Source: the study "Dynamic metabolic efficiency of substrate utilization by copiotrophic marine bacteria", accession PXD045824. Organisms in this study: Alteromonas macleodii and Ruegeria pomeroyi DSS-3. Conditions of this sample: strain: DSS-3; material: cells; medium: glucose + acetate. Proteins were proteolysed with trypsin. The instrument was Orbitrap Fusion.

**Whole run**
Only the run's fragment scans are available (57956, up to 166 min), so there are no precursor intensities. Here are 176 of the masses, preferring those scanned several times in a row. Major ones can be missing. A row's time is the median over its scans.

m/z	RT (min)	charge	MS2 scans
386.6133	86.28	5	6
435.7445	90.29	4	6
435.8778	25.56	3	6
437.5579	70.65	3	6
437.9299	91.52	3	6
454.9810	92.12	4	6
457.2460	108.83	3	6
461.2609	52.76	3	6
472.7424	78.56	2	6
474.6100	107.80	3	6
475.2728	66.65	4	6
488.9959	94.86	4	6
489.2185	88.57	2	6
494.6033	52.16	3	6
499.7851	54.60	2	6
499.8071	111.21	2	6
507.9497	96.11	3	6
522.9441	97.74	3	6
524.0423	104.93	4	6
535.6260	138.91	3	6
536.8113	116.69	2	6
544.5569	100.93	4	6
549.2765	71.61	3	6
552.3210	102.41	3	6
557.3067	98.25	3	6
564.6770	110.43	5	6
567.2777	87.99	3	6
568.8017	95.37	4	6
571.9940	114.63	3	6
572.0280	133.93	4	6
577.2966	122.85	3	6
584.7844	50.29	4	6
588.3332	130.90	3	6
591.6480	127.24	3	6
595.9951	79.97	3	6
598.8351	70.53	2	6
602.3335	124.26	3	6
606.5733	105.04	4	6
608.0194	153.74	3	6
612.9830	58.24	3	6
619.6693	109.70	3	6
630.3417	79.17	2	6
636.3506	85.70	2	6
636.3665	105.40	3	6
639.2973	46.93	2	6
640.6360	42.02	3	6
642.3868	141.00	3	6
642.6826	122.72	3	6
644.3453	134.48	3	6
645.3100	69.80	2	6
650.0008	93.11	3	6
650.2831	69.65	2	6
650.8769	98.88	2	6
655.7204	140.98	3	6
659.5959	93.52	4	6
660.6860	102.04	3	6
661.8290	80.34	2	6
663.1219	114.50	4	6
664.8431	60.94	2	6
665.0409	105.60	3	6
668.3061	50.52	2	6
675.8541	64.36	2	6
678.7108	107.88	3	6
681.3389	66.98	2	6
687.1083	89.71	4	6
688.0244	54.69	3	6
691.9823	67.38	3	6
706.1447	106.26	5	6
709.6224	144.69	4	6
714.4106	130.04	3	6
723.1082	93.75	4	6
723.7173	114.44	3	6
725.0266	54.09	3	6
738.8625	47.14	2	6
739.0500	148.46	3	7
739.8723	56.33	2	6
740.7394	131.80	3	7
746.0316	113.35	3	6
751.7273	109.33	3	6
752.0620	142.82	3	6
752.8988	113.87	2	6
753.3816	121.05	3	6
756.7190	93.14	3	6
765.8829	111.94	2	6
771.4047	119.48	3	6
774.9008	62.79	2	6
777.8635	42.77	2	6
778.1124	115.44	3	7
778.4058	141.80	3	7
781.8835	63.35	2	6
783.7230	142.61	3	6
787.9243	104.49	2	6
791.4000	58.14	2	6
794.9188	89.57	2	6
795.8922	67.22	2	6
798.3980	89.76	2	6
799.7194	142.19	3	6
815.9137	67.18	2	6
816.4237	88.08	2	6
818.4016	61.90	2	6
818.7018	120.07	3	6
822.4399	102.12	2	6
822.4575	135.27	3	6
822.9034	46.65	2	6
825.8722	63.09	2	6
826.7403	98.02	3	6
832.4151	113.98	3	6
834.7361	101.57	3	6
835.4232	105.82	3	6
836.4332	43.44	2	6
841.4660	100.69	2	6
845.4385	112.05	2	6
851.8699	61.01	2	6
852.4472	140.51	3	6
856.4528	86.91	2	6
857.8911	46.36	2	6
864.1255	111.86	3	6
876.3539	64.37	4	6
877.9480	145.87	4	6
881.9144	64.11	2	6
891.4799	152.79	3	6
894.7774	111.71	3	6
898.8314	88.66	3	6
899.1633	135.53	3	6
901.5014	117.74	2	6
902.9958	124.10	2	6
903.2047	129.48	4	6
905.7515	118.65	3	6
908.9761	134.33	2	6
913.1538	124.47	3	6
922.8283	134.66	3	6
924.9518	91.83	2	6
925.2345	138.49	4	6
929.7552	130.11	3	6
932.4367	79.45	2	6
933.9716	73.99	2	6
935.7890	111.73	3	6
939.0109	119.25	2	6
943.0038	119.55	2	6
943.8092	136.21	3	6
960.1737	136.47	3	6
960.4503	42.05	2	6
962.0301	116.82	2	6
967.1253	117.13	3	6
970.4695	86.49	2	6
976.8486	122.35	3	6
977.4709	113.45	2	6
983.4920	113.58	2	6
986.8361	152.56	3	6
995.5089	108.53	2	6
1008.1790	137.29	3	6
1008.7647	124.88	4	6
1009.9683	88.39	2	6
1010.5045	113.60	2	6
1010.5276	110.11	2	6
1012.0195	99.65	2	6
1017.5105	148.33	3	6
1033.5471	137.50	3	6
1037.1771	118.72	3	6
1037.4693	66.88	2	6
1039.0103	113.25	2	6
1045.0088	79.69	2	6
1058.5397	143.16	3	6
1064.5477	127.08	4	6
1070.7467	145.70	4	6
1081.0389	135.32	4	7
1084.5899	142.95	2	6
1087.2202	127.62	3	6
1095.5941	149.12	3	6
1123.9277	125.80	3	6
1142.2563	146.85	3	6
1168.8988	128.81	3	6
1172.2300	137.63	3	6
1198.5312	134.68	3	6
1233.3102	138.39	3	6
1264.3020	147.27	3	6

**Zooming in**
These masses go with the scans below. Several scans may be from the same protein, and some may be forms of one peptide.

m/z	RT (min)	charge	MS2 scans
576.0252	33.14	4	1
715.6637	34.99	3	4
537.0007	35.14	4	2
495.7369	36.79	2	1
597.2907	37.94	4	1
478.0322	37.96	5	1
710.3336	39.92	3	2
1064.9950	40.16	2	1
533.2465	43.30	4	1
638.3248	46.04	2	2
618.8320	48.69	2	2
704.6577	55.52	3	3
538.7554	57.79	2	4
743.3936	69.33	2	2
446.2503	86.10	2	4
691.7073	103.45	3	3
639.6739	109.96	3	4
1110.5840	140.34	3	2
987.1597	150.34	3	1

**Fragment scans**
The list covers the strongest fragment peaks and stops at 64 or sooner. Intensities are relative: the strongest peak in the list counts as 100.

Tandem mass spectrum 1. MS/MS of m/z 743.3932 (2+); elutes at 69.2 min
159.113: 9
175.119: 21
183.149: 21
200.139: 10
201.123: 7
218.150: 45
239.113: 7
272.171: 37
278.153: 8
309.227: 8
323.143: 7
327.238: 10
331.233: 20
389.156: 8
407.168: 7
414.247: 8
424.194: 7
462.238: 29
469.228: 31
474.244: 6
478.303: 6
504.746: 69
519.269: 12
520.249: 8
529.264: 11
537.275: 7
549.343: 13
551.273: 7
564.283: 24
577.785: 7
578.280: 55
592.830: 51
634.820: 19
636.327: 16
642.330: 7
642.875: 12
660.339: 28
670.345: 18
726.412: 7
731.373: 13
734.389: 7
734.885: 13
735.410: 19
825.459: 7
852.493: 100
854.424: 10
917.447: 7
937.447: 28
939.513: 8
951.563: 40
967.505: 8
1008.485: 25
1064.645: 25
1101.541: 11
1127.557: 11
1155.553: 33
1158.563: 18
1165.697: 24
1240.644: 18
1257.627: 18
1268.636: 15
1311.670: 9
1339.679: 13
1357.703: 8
Putative IDs:
* SVDHRGGLDAFLAK: strong, 90%
What each peak is: [(159.11, "a2"), (200.14, "y2-H2O"), (201.12, "y2-NH3"), (218.15, "y2"), (331.23, "y3"), (469.23, "b9²⁺"), (478.30, "y4"), (504.75, "b10²⁺"), (549.34, "y5"), (578.28, "b11²⁺"), (592.83, "y11²⁺"), (634.82, "b12²⁺"), (670.35, "b13²⁺"), (734.39, "precursor-H2O²⁺"), (734.89, "precursor-NH3²⁺"), (937.45, "b9"), (1008.49, "b10"), (1127.56, "a11"), (1155.55, "b11"), (1240.64, "a12"), (1268.64, "b12"), (1339.68, "b13")]
Looks chimeric with: KVVGPSWAPTPSMK (2+, m/z 742.90): y2 278.15, b3 327.24, y4 462.24, y6 660.34, y7 731.37, b8 825.46, y10 1101.54, y11 1158.56, y12 1257.63

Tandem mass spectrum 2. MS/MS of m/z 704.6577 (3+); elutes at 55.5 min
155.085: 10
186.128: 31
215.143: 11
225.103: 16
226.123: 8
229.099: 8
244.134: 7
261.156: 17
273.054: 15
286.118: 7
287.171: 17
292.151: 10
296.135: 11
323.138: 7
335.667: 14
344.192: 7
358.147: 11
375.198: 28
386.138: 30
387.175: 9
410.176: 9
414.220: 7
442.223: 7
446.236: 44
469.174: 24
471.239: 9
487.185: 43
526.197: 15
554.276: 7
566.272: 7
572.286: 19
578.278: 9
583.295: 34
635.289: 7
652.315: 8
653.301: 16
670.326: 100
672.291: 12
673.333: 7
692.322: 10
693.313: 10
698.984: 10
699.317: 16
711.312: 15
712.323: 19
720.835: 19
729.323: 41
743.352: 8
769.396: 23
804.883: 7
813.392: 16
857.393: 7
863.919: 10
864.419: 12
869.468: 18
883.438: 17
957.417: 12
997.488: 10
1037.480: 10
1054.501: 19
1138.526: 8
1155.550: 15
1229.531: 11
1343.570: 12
Putative IDs:
* C[Pyro-carbamidomethyl]ELTGKGPMTGNNVSHANNK: moderate, 75%
What each peak is: [(229.10, "PM internal"), (261.16, "y2"), (273.05, "b2"), (287.17, "TGK internal"), (292.15, "y5²⁺"), (296.14, "SHA internal"), (335.67, "y6²⁺"), (344.19, "TGKG internal"), (358.15, "a3"), (375.20, "y3"), (386.14, "b3"), (410.18, "SHAN internal"), (414.22, "KGPM internal"), (442.22, "y8²⁺"), (446.24, "y4"), (469.17, "b4-H2O"), (487.19, "b4"), (526.20, "b5-H2O"), (566.27, "y5-NH3"), (578.28, "y11²⁺"), (583.30, "y5"), (635.29, "y12-NH3²⁺"), (652.32, "y6-H2O"), (653.30, "y6-NH3"), (670.33, "y6"), (692.32, "y13²⁺"), (698.98, "precursor-NH3³⁺"), (699.32, "precursor-NH3³⁺ 13C"), (711.31, "b7-H2O"), (712.32, "y14-NH3²⁺"), (720.84, "y14²⁺"), (729.32, "b7"), (769.40, "y7"), (804.88, "y16-NH3²⁺"), (813.39, "y16²⁺"), (863.92, "y17²⁺"), (864.42, "y17²⁺ 13C"), (883.44, "y8"), (957.42, "b9"), (997.49, "y9"), (1037.48, "y10-NH3"), (1054.50, "y10"), (1138.53, "y11-NH3"), (1155.55, "y11"), (1229.53, "b12"), (1343.57, "b13")]

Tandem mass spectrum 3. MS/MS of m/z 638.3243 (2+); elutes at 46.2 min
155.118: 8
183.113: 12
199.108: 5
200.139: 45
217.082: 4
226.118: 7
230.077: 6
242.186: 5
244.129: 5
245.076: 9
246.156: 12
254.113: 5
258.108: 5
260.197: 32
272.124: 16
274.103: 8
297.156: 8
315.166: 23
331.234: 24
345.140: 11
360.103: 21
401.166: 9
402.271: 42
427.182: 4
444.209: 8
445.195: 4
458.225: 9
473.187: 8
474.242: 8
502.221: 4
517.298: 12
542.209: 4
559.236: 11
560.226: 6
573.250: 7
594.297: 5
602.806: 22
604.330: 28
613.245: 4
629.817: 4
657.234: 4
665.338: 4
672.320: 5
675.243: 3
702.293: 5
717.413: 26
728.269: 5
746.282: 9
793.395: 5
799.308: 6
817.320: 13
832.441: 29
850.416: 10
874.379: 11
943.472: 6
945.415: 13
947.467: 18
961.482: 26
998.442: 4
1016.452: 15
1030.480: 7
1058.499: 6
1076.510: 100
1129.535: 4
Putative IDs:
* AKDEDLSDAALK: very strong, 99%
What each peak is: [(183.11, "b2-NH3"), (200.14, "b2"), (217.08, "DE-CO internal"), (242.19, "y2-H2O"), (244.13, "KD internal"), (245.08, "DE internal"), (258.11, "DAA internal"), (260.20, "y2"), (274.10, "SDA internal"), (297.16, "b3-H2O"), (315.17, "b3"), (331.23, "y3"), (345.14, "SDAA internal"), (360.10, "DED internal"), (402.27, "y4"), (427.18, "b4-NH3"), (444.21, "b4"), (445.20, "EDLS internal"), (473.19, "DEDL internal"), (517.30, "y5"), (542.21, "b5-NH3"), (559.24, "b5"), (594.30, "y11-NH3²⁺"), (602.81, "y11²⁺"), (604.33, "y6"), (629.82, "precursor-NH3²⁺"), (672.32, "b6"), (717.41, "y7"), (832.44, "y8"), (874.38, "b8"), (943.47, "y9-H2O"), (945.42, "b9"), (961.48, "y9"), (998.44, "b10-H2O"), (1016.45, "b10"), (1058.50, "y10-H2O"), (1076.51, "y10"), (1129.54, "b11")]
Looks chimeric with: DNTPGGATFNGAR (2+, m/z 639.30): b2 230.08, y2 246.16, y6 665.34, y8 793.40, y9 850.42, y10 947.47

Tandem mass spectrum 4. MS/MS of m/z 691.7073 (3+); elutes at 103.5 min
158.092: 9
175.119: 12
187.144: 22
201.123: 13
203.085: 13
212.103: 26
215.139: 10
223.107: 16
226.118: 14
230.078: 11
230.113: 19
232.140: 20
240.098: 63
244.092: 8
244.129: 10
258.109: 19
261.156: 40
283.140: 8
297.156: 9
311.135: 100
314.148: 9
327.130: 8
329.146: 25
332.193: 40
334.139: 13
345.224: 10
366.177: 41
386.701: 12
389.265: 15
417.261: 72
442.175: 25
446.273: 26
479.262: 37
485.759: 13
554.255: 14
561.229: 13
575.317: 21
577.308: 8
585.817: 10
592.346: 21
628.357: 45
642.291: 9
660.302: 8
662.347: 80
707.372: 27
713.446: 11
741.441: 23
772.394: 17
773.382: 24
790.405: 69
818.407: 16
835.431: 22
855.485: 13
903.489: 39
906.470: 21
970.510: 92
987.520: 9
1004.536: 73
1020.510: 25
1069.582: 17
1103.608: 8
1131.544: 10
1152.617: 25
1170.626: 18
Putative IDs:
* RFLPNLNDVTLQSETLGR: very strong, 99%
What each peak is: [(158.09, "y1-NH3"), (175.12, "y1"), (187.14, "TL-CO internal"), (201.12, "VT internal"), (212.10, "PN internal"), (215.14, "TL internal"), (230.08, "ND internal"), (232.14, "y2"), (345.22, "y3"), (386.70, "y7-H2O²⁺"), (389.27, "a3"), (417.26, "b3"), (446.27, "y4"), (485.76, "b8²⁺"), (554.26, "PNLND internal"), (575.32, "y5"), (577.31, "b10-NH3²⁺"), (585.82, "b10²⁺"), (628.36, "b5"), (662.35, "y6"), (713.45, "a6"), (741.44, "b6"), (772.39, "y7-H2O"), (773.38, "y7-NH3"), (790.41, "y7"), (855.49, "b7"), (903.49, "y8"), (970.51, "b8"), (1004.54, "y9"), (1069.58, "b9"), (1103.61, "y10"), (1152.62, "b10-H2O"), (1170.63, "b10")]
Looks chimeric with: EQAMLSYTQNAQDLFANK (3+, m/z 691.33): b2 258.11, y2 261.16, b3 329.15, y3 332.19, y4 479.26, y5 592.35, b6 660.30, y6 707.37, y7 835.43, y8 906.47, y9 1020.51

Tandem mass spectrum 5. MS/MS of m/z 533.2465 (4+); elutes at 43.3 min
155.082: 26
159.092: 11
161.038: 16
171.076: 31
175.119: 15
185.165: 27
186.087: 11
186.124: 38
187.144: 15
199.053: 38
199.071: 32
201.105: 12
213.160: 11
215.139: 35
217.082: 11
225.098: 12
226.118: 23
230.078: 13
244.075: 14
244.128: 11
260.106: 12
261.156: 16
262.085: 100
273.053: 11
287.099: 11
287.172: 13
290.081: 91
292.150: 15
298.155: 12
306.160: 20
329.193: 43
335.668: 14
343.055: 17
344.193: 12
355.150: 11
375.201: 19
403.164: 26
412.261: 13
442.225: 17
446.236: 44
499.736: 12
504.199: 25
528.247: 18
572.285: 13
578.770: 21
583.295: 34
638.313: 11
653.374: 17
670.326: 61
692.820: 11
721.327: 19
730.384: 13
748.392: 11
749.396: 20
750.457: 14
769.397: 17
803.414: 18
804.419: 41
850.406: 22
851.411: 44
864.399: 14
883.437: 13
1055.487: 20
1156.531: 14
Putative IDs:
* C[Carbamidomethyl]ELTGKGPMTGN[Deamidated]NVSHANNK: very strong, 98%
What each peak is: [(155.08, "GP internal"), (186.09, "AN internal"), (186.12, "GK internal"), (187.14, "LT-CO internal"), (215.14, "LT internal"), (225.10, "SH internal"), (230.08, "N[Deamidated]N internal"), (244.13, "y2-NH3"), (261.16, "y2"), (262.09, "a2"), (287.10, "GN[Deamidated]N internal"), (287.17, "TGK internal"), (290.08, "b2"), (292.15, "y5²⁺"), (335.67, "y6²⁺"), (344.19, "TGKG internal"), (375.20, "y3"), (403.16, "b3"), (442.23, "y8²⁺"), (446.24, "y4"), (499.74, "y9²⁺"), (528.25, "y10²⁺"), (578.77, "y11²⁺"), (583.30, "y5"), (670.33, "y6"), (692.82, "y13²⁺"), (721.33, "y14²⁺"), (769.40, "y7"), (883.44, "y8"), (1055.49, "y10"), (1156.53, "y11")]

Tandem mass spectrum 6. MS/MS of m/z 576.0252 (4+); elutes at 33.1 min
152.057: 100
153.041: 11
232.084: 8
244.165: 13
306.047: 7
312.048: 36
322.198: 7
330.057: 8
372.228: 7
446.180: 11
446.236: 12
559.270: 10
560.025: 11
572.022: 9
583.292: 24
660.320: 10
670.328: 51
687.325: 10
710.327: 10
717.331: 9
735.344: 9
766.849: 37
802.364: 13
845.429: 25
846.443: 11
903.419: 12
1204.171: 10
Compared with scan 5, the neutral mass is about 171.11 Da heavier. Recurring here: scan 5's y4, y5 and y6.
Putative IDs:
* RC[Carbamidomethyl]ELTGKGPM[Oxidation]TGNNVSHANNK: strong, 90%
What each peak is: [(446.18, "b3"), (446.24, "y4"), (559.27, "b4"), (560.03, "precursor-CH4SO⁴⁺"), (583.29, "y5"), (660.32, "b5"), (670.33, "y6"), (717.33, "b6"), (766.85, "b14²⁺"), (845.43, "b7")]

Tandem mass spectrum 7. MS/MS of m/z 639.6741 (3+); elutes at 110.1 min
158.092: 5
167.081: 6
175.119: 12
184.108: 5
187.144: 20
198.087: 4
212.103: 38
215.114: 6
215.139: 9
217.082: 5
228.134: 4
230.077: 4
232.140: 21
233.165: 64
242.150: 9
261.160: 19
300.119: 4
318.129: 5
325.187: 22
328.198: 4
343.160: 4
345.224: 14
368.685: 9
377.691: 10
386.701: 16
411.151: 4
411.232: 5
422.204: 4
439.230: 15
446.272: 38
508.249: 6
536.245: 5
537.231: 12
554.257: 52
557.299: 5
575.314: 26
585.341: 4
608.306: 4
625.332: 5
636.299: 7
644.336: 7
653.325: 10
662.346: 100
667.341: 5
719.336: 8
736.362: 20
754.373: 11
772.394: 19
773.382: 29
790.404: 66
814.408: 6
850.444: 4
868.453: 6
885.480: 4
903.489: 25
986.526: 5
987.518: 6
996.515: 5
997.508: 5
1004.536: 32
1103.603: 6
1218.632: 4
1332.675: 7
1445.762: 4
Relative to scan 4, the neutral mass is about 156.10 Da lighter. Shared peaks include scan 4's y3, y4, y5, y6, y7, y8, y9 and y10. Moved by the same mass: that scan's b3 to 261.16 (b2 here), b6 to 585.34 (b5 here), b8 to 814.41 (b7 here).
Putative IDs:
* FLPNLNDVTLQSETLGR: very strong, 99%
What each peak is: [(158.09, "y1-NH3"), (175.12, "y1"), (184.11, "PN-CO internal"), (187.14, "TL-CO internal"), (212.10, "PN internal"), (215.11, "y2-NH3"), (215.14, "TL internal"), (217.08, "SE internal"), (228.13, "NL internal"), (230.08, "ND internal"), (232.14, "y2"), (233.17, "a2"), (242.15, "LQ internal"), (261.16, "b2"), (300.12, "SET-H2O internal"), (318.13, "SET internal"), (325.19, "LPN internal"), (328.20, "y3-NH3"), (343.16, "LND internal"), (345.22, "y3"), (386.70, "y7-H2O²⁺"), (439.23, "PNLN internal"), (446.27, "y4"), (554.26, "PNLND internal"), (557.30, "y5-H2O"), (575.31, "y5"), (585.34, "b5"), (644.34, "y6-H2O"), (653.33, "PNLNDV internal"), (662.35, "y6"), (772.39, "y7-H2O"), (773.38, "y7-NH3"), (790.40, "y7"), (814.41, "b7"), (885.48, "y16²⁺"), (903.49, "y8"), (986.53, "y9-H2O"), (987.52, "y9-NH3"), (996.52, "b9-H2O"), (1004.54, "y9"), (1103.60, "y10"), (1218.63, "y11"), (1332.68, "y12"), (1445.76, "y13")]

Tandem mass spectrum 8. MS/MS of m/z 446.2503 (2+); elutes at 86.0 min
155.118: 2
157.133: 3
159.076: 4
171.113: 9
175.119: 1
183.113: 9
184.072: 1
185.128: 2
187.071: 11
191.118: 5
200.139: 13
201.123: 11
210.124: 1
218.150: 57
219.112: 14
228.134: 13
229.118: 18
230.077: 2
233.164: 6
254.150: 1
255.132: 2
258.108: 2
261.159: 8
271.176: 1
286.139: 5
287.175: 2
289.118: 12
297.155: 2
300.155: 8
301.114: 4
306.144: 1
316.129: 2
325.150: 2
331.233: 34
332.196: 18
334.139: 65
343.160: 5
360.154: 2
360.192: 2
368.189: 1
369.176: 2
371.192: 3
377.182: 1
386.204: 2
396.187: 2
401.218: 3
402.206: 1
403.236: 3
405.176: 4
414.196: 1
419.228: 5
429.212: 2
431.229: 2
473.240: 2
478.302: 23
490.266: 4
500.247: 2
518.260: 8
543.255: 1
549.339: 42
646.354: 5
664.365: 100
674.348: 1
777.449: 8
Compared with scan 1, this peptide measures about 594.29 Da lighter. The peaks in common include scan 1's y2, y3, y4 and y5. Moved by the same mass: that scan's b9 to 343.16 (b4 here), b10 to 414.20 (b5 here), b12 to 674.35 (b7 here).
Putative IDs:
* GGLDAFLAK: very strong, 99%
What each peak is: [(157.13, "LA-CO internal"), (159.08, "DA-CO internal"), (171.11, "GL internal"), (185.13, "LA internal"), (187.07, "DA internal"), (191.12, "AF-CO internal"), (200.14, "a3"), (201.12, "y2-NH3"), (210.12, "b3-H2O"), (218.15, "y2"), (219.11, "AF internal"), (228.13, "b3"), (229.12, "LD internal"), (233.16, "FL-CO internal"), (261.16, "FL internal"), (286.14, "GLD internal"), (300.16, "LDA internal"), (325.15, "b4-H2O"), (331.23, "y3"), (332.20, "AFL internal"), (334.14, "DAF internal"), (343.16, "b4"), (386.20, "a5"), (396.19, "b5-H2O"), (403.24, "AFLA internal"), (414.20, "b5"), (478.30, "y4"), (543.26, "b6-H2O"), (549.34, "y5"), (646.35, "y6-H2O"), (664.37, "y6"), (674.35, "b7"), (777.45, "y7")]

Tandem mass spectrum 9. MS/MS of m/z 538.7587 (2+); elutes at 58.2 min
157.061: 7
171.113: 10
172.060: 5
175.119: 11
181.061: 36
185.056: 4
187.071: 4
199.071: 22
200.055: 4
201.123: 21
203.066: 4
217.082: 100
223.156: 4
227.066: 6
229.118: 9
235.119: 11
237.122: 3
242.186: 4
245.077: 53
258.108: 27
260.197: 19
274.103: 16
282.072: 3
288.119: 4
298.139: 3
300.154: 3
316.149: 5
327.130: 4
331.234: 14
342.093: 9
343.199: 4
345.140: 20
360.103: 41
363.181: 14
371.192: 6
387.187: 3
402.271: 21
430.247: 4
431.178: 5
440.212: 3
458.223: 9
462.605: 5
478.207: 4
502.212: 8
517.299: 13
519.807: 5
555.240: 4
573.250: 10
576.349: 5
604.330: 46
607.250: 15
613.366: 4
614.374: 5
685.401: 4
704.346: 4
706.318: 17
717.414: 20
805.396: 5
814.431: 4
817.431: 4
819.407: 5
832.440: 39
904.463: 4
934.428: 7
Against scan 3, this peptide measures about 199.13 Da lighter. The peaks in common include scan 3's y2, y3, y4, y5, y6, y7 and y8. Moved by the same mass: that scan's b4 to 245.08 (b2 here), b5 to 360.10 (b3 here).
Putative IDs:
* DEDLSDAALK: very strong, 99%
What each peak is: [(185.06, "SD-H2O internal"), (187.07, "DA internal"), (201.12, "LS internal"), (203.07, "SD internal"), (217.08, "a2"), (227.07, "b2-H2O"), (229.12, "DL internal"), (242.19, "y2-H2O"), (245.08, "b2"), (260.20, "y2"), (274.10, "SDA internal"), (298.14, "DLS-H2O internal"), (316.15, "DLS internal"), (331.23, "y3"), (342.09, "b3-H2O"), (345.14, "SDAA internal"), (360.10, "b3"), (387.19, "LSDA internal"), (402.27, "y4"), (431.18, "DLSD internal"), (517.30, "y5"), (604.33, "y6"), (717.41, "y7"), (814.43, "y8-H2O"), (832.44, "y8")]
Looks chimeric with: AADLVEDGMR (2+, m/z 538.75): y1 175.12, b3 258.11, y3 363.18, b4 371.19, y4 478.21, y5 607.25, y6 706.32, y7 819.41, y8 934.43

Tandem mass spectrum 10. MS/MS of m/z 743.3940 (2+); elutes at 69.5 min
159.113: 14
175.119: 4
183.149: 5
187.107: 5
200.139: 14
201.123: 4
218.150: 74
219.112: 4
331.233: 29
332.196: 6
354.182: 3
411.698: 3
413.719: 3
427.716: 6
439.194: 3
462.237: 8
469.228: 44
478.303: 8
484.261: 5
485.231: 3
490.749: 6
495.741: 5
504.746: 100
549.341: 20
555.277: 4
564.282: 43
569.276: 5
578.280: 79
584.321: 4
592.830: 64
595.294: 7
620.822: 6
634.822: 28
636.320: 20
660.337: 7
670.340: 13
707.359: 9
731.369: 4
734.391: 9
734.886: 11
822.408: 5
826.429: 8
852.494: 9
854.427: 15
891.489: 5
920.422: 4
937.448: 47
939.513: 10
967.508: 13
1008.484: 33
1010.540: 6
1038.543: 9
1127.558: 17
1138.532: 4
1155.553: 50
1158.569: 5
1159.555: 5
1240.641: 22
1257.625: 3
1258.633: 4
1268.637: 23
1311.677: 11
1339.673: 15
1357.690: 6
Same precursor as scan 1 and at about the same time. Recurring here: scan 1's b12²⁺, b13, b13²⁺, y2, y3, y4, y5 and y11²⁺.
Putative IDs:
* SVDHRGGLDAFLAK: very strong, 99%
What each peak is: [(159.11, "a2"), (187.11, "b2"), (200.14, "y2-H2O"), (201.12, "y2-NH3"), (218.15, "y2"), (219.11, "AF internal"), (331.23, "y3"), (332.20, "AFL internal"), (439.19, "b4"), (469.23, "b9²⁺"), (478.30, "y4"), (495.74, "b10-H2O²⁺"), (504.75, "b10²⁺"), (549.34, "y5"), (569.28, "b11-H2O²⁺"), (578.28, "b11²⁺"), (584.32, "y11-NH3²⁺"), (592.83, "y11²⁺"), (595.29, "b5"), (634.82, "b12²⁺"), (670.34, "b13²⁺"), (734.39, "precursor-H2O²⁺"), (734.89, "precursor-NH3²⁺"), (891.49, "y9"), (920.42, "b9-NH3"), (937.45, "b9"), (1008.48, "b10"), (1127.56, "a11"), (1138.53, "b11-NH3"), (1155.55, "b11"), (1240.64, "a12"), (1268.64, "b12"), (1311.68, "a13"), (1339.67, "b13")]

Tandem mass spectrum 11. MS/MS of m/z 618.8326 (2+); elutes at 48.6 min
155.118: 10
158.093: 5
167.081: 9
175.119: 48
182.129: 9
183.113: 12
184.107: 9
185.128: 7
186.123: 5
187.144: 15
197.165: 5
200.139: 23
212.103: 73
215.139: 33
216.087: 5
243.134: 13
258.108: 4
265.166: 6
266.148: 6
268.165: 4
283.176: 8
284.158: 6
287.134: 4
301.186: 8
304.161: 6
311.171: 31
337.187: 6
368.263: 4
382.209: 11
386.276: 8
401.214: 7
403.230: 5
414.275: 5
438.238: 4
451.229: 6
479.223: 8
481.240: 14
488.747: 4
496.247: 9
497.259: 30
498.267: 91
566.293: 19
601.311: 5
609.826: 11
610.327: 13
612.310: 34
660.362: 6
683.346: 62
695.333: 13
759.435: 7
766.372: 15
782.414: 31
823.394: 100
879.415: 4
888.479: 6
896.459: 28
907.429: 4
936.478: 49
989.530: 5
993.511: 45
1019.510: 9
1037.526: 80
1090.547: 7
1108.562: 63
Putative IDs:
* KATLGAEYVER: very strong, 99%
What each peak is: [(158.09, "y1-NH3"), (175.12, "y1"), (182.13, "b2-H2O"), (183.11, "b2-NH3"), (187.14, "TL-CO internal"), (200.14, "b2"), (215.14, "TL internal"), (258.11, "GAE internal"), (283.18, "b3-H2O"), (284.16, "b3-NH3"), (287.13, "y2-NH3"), (301.19, "b3"), (304.16, "y2"), (386.28, "a4"), (403.23, "y3"), (414.28, "b4"), (566.29, "y4"), (609.83, "precursor-H2O²⁺"), (610.33, "precursor-H2O²⁺ 13C"), (695.33, "y5"), (766.37, "y6"), (823.39, "y7"), (936.48, "y8"), (1019.51, "y9-H2O"), (1037.53, "y9"), (1090.55, "y10-H2O"), (1108.56, "y10")]
Looks chimeric with: LEPNVANPPER (2+, m/z 618.32): b2 243.13, y3 401.21, y4 498.27, y5 612.31, y6 683.35, y7 782.41, y8 896.46, y9 993.51

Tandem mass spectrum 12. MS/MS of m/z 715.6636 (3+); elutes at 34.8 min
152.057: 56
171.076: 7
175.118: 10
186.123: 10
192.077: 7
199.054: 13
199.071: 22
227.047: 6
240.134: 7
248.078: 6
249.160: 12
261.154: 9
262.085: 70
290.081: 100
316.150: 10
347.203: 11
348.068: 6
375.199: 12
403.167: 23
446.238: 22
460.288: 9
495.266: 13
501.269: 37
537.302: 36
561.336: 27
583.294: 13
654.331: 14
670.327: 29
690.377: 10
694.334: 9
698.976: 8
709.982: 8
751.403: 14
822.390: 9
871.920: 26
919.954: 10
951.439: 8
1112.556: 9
Against scan 6, the neutral mass is about 156.10 Da lighter. Recurring here: that scan's y4, y5 and y6. Shifted by that mass: scan 6's b3 to 290.08 (b2 here), b4 to 403.17 (b3 here).
Putative IDs:
* C[Carbamidomethyl]ELTGKGPM[Oxidation]TGNNVSHANNK: strong, 90%
What each peak is: [(186.12, "GK internal"), (261.15, "y2"), (262.09, "a2"), (290.08, "b2"), (375.20, "y3"), (403.17, "b3"), (446.24, "y4"), (583.29, "y5"), (670.33, "y6"), (694.33, "precursor-CH4SO³⁺"), (709.98, "precursor-NH3³⁺"), (871.92, "y17²⁺"), (919.95, "y18-NH3²⁺")]

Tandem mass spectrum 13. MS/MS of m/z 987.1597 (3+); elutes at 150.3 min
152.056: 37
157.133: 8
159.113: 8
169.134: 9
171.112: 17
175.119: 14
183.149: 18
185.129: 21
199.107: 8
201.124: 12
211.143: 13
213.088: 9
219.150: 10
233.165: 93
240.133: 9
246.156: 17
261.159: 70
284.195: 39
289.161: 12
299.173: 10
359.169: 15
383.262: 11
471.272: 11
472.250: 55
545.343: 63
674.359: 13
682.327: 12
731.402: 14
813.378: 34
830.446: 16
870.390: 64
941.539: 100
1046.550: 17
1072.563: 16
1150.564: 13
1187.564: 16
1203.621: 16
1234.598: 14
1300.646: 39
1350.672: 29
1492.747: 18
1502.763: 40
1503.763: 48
Putative IDs:
* GLSQQDSFPQDVIELIGFLGPEDPEAR isolated at M+2: strong, 90%
What each peak is: [(171.11, "b2"), (175.12, "y1"), (240.13, "b3-H2O"), (246.16, "y2"), (284.20, "LIG internal"), (472.25, "y4"), (813.38, "y7"), (870.39, "y8"), (1187.56, "y11"), (1300.65, "y12"), (1350.67, "y24²⁺")]

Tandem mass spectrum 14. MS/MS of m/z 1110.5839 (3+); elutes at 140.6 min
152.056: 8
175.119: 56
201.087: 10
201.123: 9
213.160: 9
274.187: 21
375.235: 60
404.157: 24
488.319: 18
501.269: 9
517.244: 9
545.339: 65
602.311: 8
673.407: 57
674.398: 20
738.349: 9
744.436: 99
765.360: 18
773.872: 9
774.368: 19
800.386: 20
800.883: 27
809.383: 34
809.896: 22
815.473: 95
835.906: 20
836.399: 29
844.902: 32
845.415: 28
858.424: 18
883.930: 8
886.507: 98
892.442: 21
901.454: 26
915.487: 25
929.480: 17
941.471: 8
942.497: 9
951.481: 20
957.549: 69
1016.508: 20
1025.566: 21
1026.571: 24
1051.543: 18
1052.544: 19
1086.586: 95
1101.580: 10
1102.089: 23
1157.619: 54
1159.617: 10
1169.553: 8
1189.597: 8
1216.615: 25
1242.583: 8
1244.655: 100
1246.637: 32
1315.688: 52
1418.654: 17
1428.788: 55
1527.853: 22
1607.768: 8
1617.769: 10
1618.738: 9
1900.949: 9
Putative IDs:
* VGLFGANGRMGRVLVEALDLSDDAQLSVATVR: moderate, 70%
What each peak is: [(175.12, "y1"), (274.19, "y2"), (375.24, "y3"), (501.27, "RMGR internal"), (545.34, "y5"), (942.50, "y18-H2O²⁺"), (951.48, "y18²⁺"), (1315.69, "b13"), (1428.79, "b14"), (1527.85, "b15")]

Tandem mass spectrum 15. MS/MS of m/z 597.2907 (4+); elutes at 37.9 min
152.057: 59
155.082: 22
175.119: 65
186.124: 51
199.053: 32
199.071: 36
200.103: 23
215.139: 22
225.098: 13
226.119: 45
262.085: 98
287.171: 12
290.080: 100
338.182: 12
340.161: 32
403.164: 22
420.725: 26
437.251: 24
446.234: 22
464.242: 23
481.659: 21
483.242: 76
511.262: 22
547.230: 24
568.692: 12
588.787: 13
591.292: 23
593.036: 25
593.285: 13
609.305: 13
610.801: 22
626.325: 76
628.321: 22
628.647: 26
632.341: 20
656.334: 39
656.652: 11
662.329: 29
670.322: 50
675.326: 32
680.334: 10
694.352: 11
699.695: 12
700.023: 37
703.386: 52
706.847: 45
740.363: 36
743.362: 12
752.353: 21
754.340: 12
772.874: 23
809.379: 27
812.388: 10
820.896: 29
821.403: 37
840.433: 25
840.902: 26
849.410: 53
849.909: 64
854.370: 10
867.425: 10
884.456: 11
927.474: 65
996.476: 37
Compared with scan 5, this peptide measures about 256.18 Da heavier. Shared peaks include scan 5's b2 and b3. Moved by the same mass, divided by the ion's charge: scan 5's y10²⁺ to 656.33 (y12²⁺ here), y11²⁺ to 706.85 (y13²⁺ here), y13²⁺ to 820.90 (y15²⁺ here), y14²⁺ to 849.41 (y16²⁺ here).
Putative IDs:
* C[Carbamidomethyl]ELTGKGPMTGNNVSHANNKTR: very strong, 99%
What each peak is: [(175.12, "y1"), (262.09, "a2"), (287.17, "TGK internal"), (290.08, "b2"), (403.16, "b3"), (420.73, "y7²⁺"), (464.24, "y8²⁺"), (593.04, "precursor-NH3⁴⁺"), (593.29, "precursor-NH3⁴⁺ 13C"), (609.31, "y17³⁺"), (628.32, "y18³⁺"), (632.34, "y5"), (656.33, "y12²⁺"), (699.70, "y20³⁺"), (703.39, "y6"), (706.85, "y13²⁺"), (812.39, "y15-NH3²⁺"), (820.90, "y15²⁺"), (821.40, "y15²⁺ 13C"), (840.43, "y7"), (840.90, "y16-NH3²⁺"), (849.41, "y16²⁺"), (849.91, "y16²⁺ 13C"), (927.47, "y8")]

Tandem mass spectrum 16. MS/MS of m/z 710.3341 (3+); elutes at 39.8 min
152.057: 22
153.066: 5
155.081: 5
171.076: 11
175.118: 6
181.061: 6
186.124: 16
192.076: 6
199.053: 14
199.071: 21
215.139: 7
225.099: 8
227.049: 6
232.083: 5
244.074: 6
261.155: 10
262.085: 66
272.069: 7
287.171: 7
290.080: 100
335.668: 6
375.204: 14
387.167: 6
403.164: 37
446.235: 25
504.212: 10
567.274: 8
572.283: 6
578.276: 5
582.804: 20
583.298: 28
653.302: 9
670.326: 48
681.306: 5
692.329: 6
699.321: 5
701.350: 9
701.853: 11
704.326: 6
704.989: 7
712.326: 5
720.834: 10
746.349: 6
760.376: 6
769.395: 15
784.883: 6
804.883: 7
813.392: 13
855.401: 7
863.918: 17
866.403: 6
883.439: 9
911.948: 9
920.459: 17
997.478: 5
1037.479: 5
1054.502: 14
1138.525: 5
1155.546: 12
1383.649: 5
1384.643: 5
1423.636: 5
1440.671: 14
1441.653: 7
Compared with scan 5, the neutral mass is about 0.98 Da lighter. Shared peaks include scan 5's b3, y2, y4, y5, y6, y6²⁺, y7 and y8. Moved by the same mass, divided by the ion's charge: that scan's y10 to 1054.50, y11 to 1155.55, y11²⁺ to 578.28, y13²⁺ to 692.33, y14²⁺ to 720.83.
Putative IDs:
* C[Carbamidomethyl]ELTGKGPMTGNNVSHANNK: very strong, 99%
What each peak is: [(155.08, "GP internal"), (186.12, "GK internal"), (215.14, "LT internal"), (225.10, "SH internal"), (261.16, "y2"), (262.09, "a2"), (272.07, "b2-H2O"), (287.17, "TGK internal"), (290.08, "b2"), (335.67, "y6²⁺"), (387.17, "GPMT internal"), (403.16, "b3"), (446.24, "y4"), (504.21, "b4"), (578.28, "y11²⁺"), (583.30, "y5"), (653.30, "y6-NH3"), (670.33, "y6"), (692.33, "y13²⁺"), (704.33, "precursor-H2O³⁺"), (712.33, "y14-NH3²⁺"), (720.83, "y14²⁺"), (746.35, "b7"), (769.40, "y7"), (784.88, "y15²⁺"), (804.88, "y16-NH3²⁺"), (813.39, "y16²⁺"), (855.40, "y17-NH3²⁺"), (863.92, "y17²⁺"), (866.40, "y8-NH3"), (883.44, "y8"), (911.95, "y18-NH3²⁺"), (920.46, "y18²⁺"), (997.48, "y9"), (1037.48, "y10-NH3"), (1054.50, "y10"), (1138.53, "y11-NH3"), (1155.55, "y11"), (1383.65, "y13"), (1384.64, "y13 13C"), (1423.64, "y14-NH3"), (1440.67, "y14"), (1441.65, "b14-H2O")]

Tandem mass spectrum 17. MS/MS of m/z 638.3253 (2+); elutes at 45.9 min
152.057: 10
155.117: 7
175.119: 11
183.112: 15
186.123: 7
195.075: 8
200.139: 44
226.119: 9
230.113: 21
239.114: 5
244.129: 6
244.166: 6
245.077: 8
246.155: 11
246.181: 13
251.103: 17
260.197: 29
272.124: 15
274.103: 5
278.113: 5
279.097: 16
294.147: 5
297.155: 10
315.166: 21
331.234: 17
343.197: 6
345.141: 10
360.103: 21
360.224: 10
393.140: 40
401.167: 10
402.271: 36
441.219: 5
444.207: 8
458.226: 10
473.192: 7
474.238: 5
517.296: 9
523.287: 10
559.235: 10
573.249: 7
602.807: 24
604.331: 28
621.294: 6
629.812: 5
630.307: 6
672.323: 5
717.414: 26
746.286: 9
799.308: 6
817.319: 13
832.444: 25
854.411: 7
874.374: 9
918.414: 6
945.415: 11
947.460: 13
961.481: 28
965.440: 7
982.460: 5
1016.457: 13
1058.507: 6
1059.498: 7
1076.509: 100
Same precursor as scan 3 and at about the same time. Shared peaks include scan 3's y4, y5, y6, y7, y8, y9, y10 and y11²⁺.
Putative IDs:
* AKDEDLSDAALK: very strong, 99%
What each peak is: [(183.11, "b2-NH3"), (200.14, "b2"), (244.13, "KD internal"), (245.08, "DE internal"), (260.20, "y2"), (274.10, "SDA internal"), (297.16, "b3-H2O"), (315.17, "b3"), (331.23, "y3"), (345.14, "SDAA internal"), (360.10, "DED internal"), (402.27, "y4"), (444.21, "b4"), (517.30, "y5"), (559.24, "b5"), (602.81, "y11²⁺"), (604.33, "y6"), (629.81, "precursor-NH3²⁺"), (672.32, "b6"), (717.41, "y7"), (832.44, "y8"), (874.37, "b8"), (945.42, "b9"), (961.48, "y9"), (1016.46, "b10"), (1058.51, "y10-H2O"), (1076.51, "y10")]

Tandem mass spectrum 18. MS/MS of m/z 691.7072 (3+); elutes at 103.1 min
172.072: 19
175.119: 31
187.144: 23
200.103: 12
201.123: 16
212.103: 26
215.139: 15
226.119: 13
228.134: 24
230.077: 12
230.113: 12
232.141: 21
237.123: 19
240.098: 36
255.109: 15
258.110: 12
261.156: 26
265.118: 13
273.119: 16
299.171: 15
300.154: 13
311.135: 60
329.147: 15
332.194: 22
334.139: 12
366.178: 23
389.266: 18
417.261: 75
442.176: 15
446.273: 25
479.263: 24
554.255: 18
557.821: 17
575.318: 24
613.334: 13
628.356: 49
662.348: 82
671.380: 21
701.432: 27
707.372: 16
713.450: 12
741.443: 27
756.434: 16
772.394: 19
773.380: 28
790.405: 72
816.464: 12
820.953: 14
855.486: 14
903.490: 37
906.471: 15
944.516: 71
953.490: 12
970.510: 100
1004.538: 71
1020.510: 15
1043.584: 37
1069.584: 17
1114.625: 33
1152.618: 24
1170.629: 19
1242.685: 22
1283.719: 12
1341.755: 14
The same precursor as scan 4 and at about the same time. The peaks in common include scan 4's y1, y2, y4, y5, y6, y7, y8 and y9.
Putative IDs:
* RFLPNLNDVTLQSETLGR: very strong, 99%
What each peak is: [(175.12, "y1"), (187.14, "TL-CO internal"), (201.12, "VT internal"), (212.10, "PN internal"), (215.14, "TL internal"), (228.13, "NL internal"), (230.08, "ND internal"), (232.14, "y2"), (389.27, "a3"), (417.26, "b3"), (446.27, "y4"), (554.26, "PNLND internal"), (575.32, "y5"), (628.36, "b5"), (662.35, "y6"), (713.45, "a6"), (741.44, "b6"), (772.39, "y7-H2O"), (773.38, "y7-NH3"), (790.41, "y7"), (855.49, "b7"), (903.49, "y8"), (953.49, "b8-NH3"), (970.51, "b8"), (1004.54, "y9"), (1069.58, "b9"), (1152.62, "b10-H2O"), (1170.63, "b10"), (1283.72, "b11")]
Looks chimeric with: EQAMLSYTQNAQDLFANK (3+, m/z 691.33): b2 258.11, y2 261.16, b3 329.15, y3 332.19, y4 479.26, y6 707.37, y8 906.47, y9 1020.51

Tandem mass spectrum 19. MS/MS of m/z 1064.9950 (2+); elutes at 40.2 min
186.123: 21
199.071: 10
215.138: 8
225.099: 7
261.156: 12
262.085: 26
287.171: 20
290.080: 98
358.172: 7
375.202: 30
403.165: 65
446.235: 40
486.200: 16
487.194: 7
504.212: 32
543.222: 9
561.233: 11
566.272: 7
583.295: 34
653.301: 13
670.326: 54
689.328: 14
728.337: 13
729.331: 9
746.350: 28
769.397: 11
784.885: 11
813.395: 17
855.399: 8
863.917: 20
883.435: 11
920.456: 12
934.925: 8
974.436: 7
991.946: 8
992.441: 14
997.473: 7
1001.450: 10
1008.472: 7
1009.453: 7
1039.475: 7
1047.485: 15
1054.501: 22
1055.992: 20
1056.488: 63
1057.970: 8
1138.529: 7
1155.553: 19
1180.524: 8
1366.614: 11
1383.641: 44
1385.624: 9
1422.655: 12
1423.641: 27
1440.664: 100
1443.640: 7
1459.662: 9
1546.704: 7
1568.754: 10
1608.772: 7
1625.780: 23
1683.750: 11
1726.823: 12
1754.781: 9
Same neutral mass as scan 16, in a different charge state and at about the same time. Recurring here: scan 16's y10, y11, y13, y14, y15²⁺, y16²⁺, y17²⁺ and y18²⁺.
Putative IDs:
* C[Carbamidomethyl]ELTGKGPMTGNNVSHANNK: very strong, 99%
What each peak is: [(186.12, "GK internal"), (215.14, "LT internal"), (225.10, "SH internal"), (261.16, "y2"), (262.09, "a2"), (287.17, "TGK internal"), (290.08, "b2"), (358.17, "y3-NH3"), (375.20, "y3"), (403.17, "b3"), (446.24, "y4"), (486.20, "b4-H2O"), (504.21, "b4"), (543.22, "b5-H2O"), (561.23, "b5"), (566.27, "y5-NH3"), (583.30, "y5"), (653.30, "y6-NH3"), (670.33, "y6"), (689.33, "b6"), (728.34, "b7-H2O"), (729.33, "b7-NH3"), (746.35, "b7"), (769.40, "y7"), (784.89, "y15²⁺"), (813.40, "y16²⁺"), (855.40, "y17-NH3²⁺"), (863.92, "y17²⁺"), (883.44, "y8"), (920.46, "y18²⁺"), (934.93, "b18²⁺"), (974.44, "b9"), (991.95, "b19²⁺"), (992.44, "b19²⁺ 13C"), (997.47, "y9"), (1054.50, "y10"), (1055.99, "precursor-H2O²⁺"), (1056.49, "precursor-NH3²⁺"), (1138.53, "y11-NH3"), (1155.55, "y11"), (1366.61, "y13-NH3"), (1383.64, "y13"), (1422.66, "y14-H2O"), (1423.64, "y14-NH3"), (1440.66, "y14"), (1459.66, "b14"), (1546.70, "b15"), (1568.75, "y15"), (1608.77, "y16-NH3"), (1625.78, "y16"), (1683.75, "b16"), (1726.82, "y17"), (1754.78, "b17")]

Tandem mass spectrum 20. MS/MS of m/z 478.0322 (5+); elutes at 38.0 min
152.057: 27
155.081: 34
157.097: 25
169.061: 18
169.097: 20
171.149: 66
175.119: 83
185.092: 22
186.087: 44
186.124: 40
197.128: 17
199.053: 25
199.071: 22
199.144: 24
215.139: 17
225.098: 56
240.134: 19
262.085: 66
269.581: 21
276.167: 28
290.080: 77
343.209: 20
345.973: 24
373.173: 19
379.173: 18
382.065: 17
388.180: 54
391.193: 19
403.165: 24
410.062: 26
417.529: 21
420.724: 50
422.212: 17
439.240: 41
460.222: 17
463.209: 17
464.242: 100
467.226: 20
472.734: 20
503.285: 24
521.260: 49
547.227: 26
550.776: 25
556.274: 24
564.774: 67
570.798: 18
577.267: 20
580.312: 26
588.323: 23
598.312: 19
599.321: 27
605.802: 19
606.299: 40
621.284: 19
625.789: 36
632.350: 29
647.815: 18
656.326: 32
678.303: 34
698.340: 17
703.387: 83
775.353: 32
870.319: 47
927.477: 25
The same neutral mass as scan 15, in a different charge state and at about the same time. Shared peaks include that scan's b3, y1, y5, y6, y7²⁺, y8, y8²⁺ and y12²⁺.
Putative IDs:
* C[Carbamidomethyl]ELTGKGPMTGNNVSHANNKTR: very strong, 99%
What each peak is: [(175.12, "y1"), (262.09, "a2"), (276.17, "y2"), (290.08, "b2"), (403.17, "b3"), (420.72, "y7²⁺"), (464.24, "y8²⁺"), (570.80, "y10²⁺"), (632.35, "y5"), (647.82, "y12-NH3²⁺"), (656.33, "y12²⁺"), (698.34, "y13-NH3²⁺"), (703.39, "y6"), (927.48, "y8")]

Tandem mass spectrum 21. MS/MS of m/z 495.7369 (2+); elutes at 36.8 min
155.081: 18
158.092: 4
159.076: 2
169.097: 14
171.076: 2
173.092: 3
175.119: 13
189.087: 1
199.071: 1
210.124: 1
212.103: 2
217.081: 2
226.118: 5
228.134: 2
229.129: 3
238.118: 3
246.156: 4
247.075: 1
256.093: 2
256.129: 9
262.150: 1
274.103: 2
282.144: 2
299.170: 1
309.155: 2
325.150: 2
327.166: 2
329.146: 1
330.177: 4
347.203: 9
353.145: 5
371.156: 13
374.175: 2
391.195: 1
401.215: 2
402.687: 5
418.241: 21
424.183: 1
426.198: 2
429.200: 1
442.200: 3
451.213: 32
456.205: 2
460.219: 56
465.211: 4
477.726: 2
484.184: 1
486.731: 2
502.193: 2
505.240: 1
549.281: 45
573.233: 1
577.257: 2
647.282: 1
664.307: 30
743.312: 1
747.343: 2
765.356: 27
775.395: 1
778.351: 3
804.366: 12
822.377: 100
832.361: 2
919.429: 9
Putative IDs:
* APGTDMATAR: very strong, 99%
What each peak is: [(155.08, "PG internal"), (158.09, "y1-NH3"), (159.08, "GT internal"), (169.10, "b2"), (173.09, "AT internal"), (175.12, "y1"), (189.09, "TD-CO internal"), (199.07, "TD-H2O internal"), (217.08, "TD internal"), (226.12, "b3"), (229.13, "y2-NH3"), (238.12, "PGT-H2O internal"), (246.16, "y2"), (247.08, "DM internal"), (256.09, "GTD-H2O internal"), (256.13, "PGT internal"), (274.10, "GTD internal"), (299.17, "a4"), (309.16, "b4-H2O"), (327.17, "b4"), (330.18, "y3-NH3"), (347.20, "y3"), (371.16, "PGTD internal"), (374.18, "y7-H2O²⁺"), (401.22, "y4-NH3"), (402.69, "y8-H2O²⁺"), (418.24, "y4"), (424.18, "b5-H2O"), (451.21, "y9-H2O²⁺"), (460.22, "y9²⁺"), (486.73, "precursor-H2O²⁺"), (502.19, "PGTDM internal"), (549.28, "y5"), (573.23, "b6"), (647.28, "y6-NH3"), (664.31, "y6"), (747.34, "y7-H2O"), (765.36, "y7"), (804.37, "y8-H2O"), (822.38, "y8"), (919.43, "y9")]

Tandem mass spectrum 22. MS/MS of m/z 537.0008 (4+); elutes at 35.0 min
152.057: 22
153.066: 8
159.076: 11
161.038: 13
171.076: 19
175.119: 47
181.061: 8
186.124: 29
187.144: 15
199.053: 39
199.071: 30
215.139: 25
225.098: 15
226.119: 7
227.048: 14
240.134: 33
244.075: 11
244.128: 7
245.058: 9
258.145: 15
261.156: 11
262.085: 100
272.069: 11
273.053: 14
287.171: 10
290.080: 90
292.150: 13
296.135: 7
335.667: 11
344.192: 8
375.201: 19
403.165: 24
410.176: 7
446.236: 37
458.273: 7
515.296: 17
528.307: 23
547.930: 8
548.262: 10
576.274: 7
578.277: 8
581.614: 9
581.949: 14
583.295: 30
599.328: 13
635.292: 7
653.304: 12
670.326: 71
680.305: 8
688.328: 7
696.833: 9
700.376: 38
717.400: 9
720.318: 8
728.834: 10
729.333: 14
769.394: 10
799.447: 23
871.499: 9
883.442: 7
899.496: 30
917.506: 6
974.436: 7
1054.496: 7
Same neutral mass as scan 12, in a different charge state and at about the same time. Recurring here: scan 12's b2, b3, y2, y3, y4, y5 and y6.
Putative IDs:
* C[Carbamidomethyl]ELTGKGPM[Oxidation]TGNNVSHANNK: very strong, 99%
What each peak is: [(159.08, "TG internal"), (186.12, "GK internal"), (187.14, "LT-CO internal"), (215.14, "LT internal"), (225.10, "SH internal"), (244.13, "y2-NH3"), (261.16, "y2"), (262.09, "a2"), (272.07, "b2-H2O"), (287.17, "TGK internal"), (290.08, "b2"), (292.15, "y5²⁺"), (296.14, "SHA internal"), (335.67, "y6²⁺"), (344.19, "TGKG internal"), (375.20, "y3"), (403.17, "b3"), (410.18, "SHAN internal"), (446.24, "y4"), (547.93, "y16³⁺"), (548.26, "y16³⁺ 13C"), (578.28, "y11²⁺"), (581.61, "y17³⁺"), (581.95, "y17³⁺ 13C"), (583.30, "y5"), (653.30, "y6-NH3"), (670.33, "y6"), (696.83, "y14-CH4SO²⁺"), (720.32, "y14-NH3²⁺"), (728.83, "y14²⁺"), (729.33, "y14²⁺ 13C"), (769.39, "y7"), (883.44, "y8"), (1054.50, "y10")]

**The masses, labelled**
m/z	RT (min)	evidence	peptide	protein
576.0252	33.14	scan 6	RC[Carbamidomethyl]ELTGKGPM[Oxidation]TGNNVSHANNK	rpmB
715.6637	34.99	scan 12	C[Carbamidomethyl]ELTGKGPM[Oxidation]TGNNVSHANNK	rpmB
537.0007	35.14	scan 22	C[Carbamidomethyl]ELTGKGPM[Oxidation]TGNNVSHANNK	rpmB
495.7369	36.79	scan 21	APGTDMATAR	Luciferase-like monooxygenase (Q5LQH2)
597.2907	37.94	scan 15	C[Carbamidomethyl]ELTGKGPMTGNNVSHANNKTR	rpmB
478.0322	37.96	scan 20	C[Carbamidomethyl]ELTGKGPMTGNNVSHANNKTR	rpmB
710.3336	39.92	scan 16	C[Carbamidomethyl]ELTGKGPMTGNNVSHANNK	rpmB
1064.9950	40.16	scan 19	C[Carbamidomethyl]ELTGKGPMTGNNVSHANNK	rpmB
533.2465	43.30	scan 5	C[Carbamidomethyl]ELTGKGPMTGN[Deamidated]NVSHANNK	rpmB
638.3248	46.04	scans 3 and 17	AKDEDLSDAALK	rpmB
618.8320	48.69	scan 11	KATLGAEYVER	Carboxymuconolactone decarboxylase family protein (Q5LT25)
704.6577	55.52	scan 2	C[Pyro-carbamidomethyl]ELTGKGPMTGNNVSHANNK (uncertain)	rpmB, if the peptide is right
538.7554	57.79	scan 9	DEDLSDAALK	rpmB
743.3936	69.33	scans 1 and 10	SVDHRGGLDAFLAK	rpmB
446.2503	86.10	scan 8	GGLDAFLAK	rpmB
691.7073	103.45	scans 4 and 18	RFLPNLNDVTLQSETLGR	rpmB
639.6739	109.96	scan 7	FLPNLNDVTLQSETLGR	rpmB
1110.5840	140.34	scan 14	VGLFGANGRMGRVLVEALDLSDDAQLSVATVR (uncertain)	dapB, if the peptide is right
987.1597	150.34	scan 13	GLSQQDSFPQDVIELIGFLGPEDPEAR isolated at M+2	Luciferase-like monooxygenase (Q5LQH2)

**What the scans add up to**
- Scans 1, 3, 4, 5, 6, 7, 8, 9, 10, 12, 15, 16, 17, 18, 19, 20 and 22: 9 peptides of Large ribosomal subunit protein bL28 (rpmB, Q5LUS9). These scans cover residues 4-26, 28-45 and 58-83 of its 95 residues. Scan 2 may belong here too.
- Scans 13 and 21: 2 peptides of Luciferase-like monooxygenase (SPO2518, Q5LQH2). These scans cover residues 115-124 and 129-155 of its 334 residues.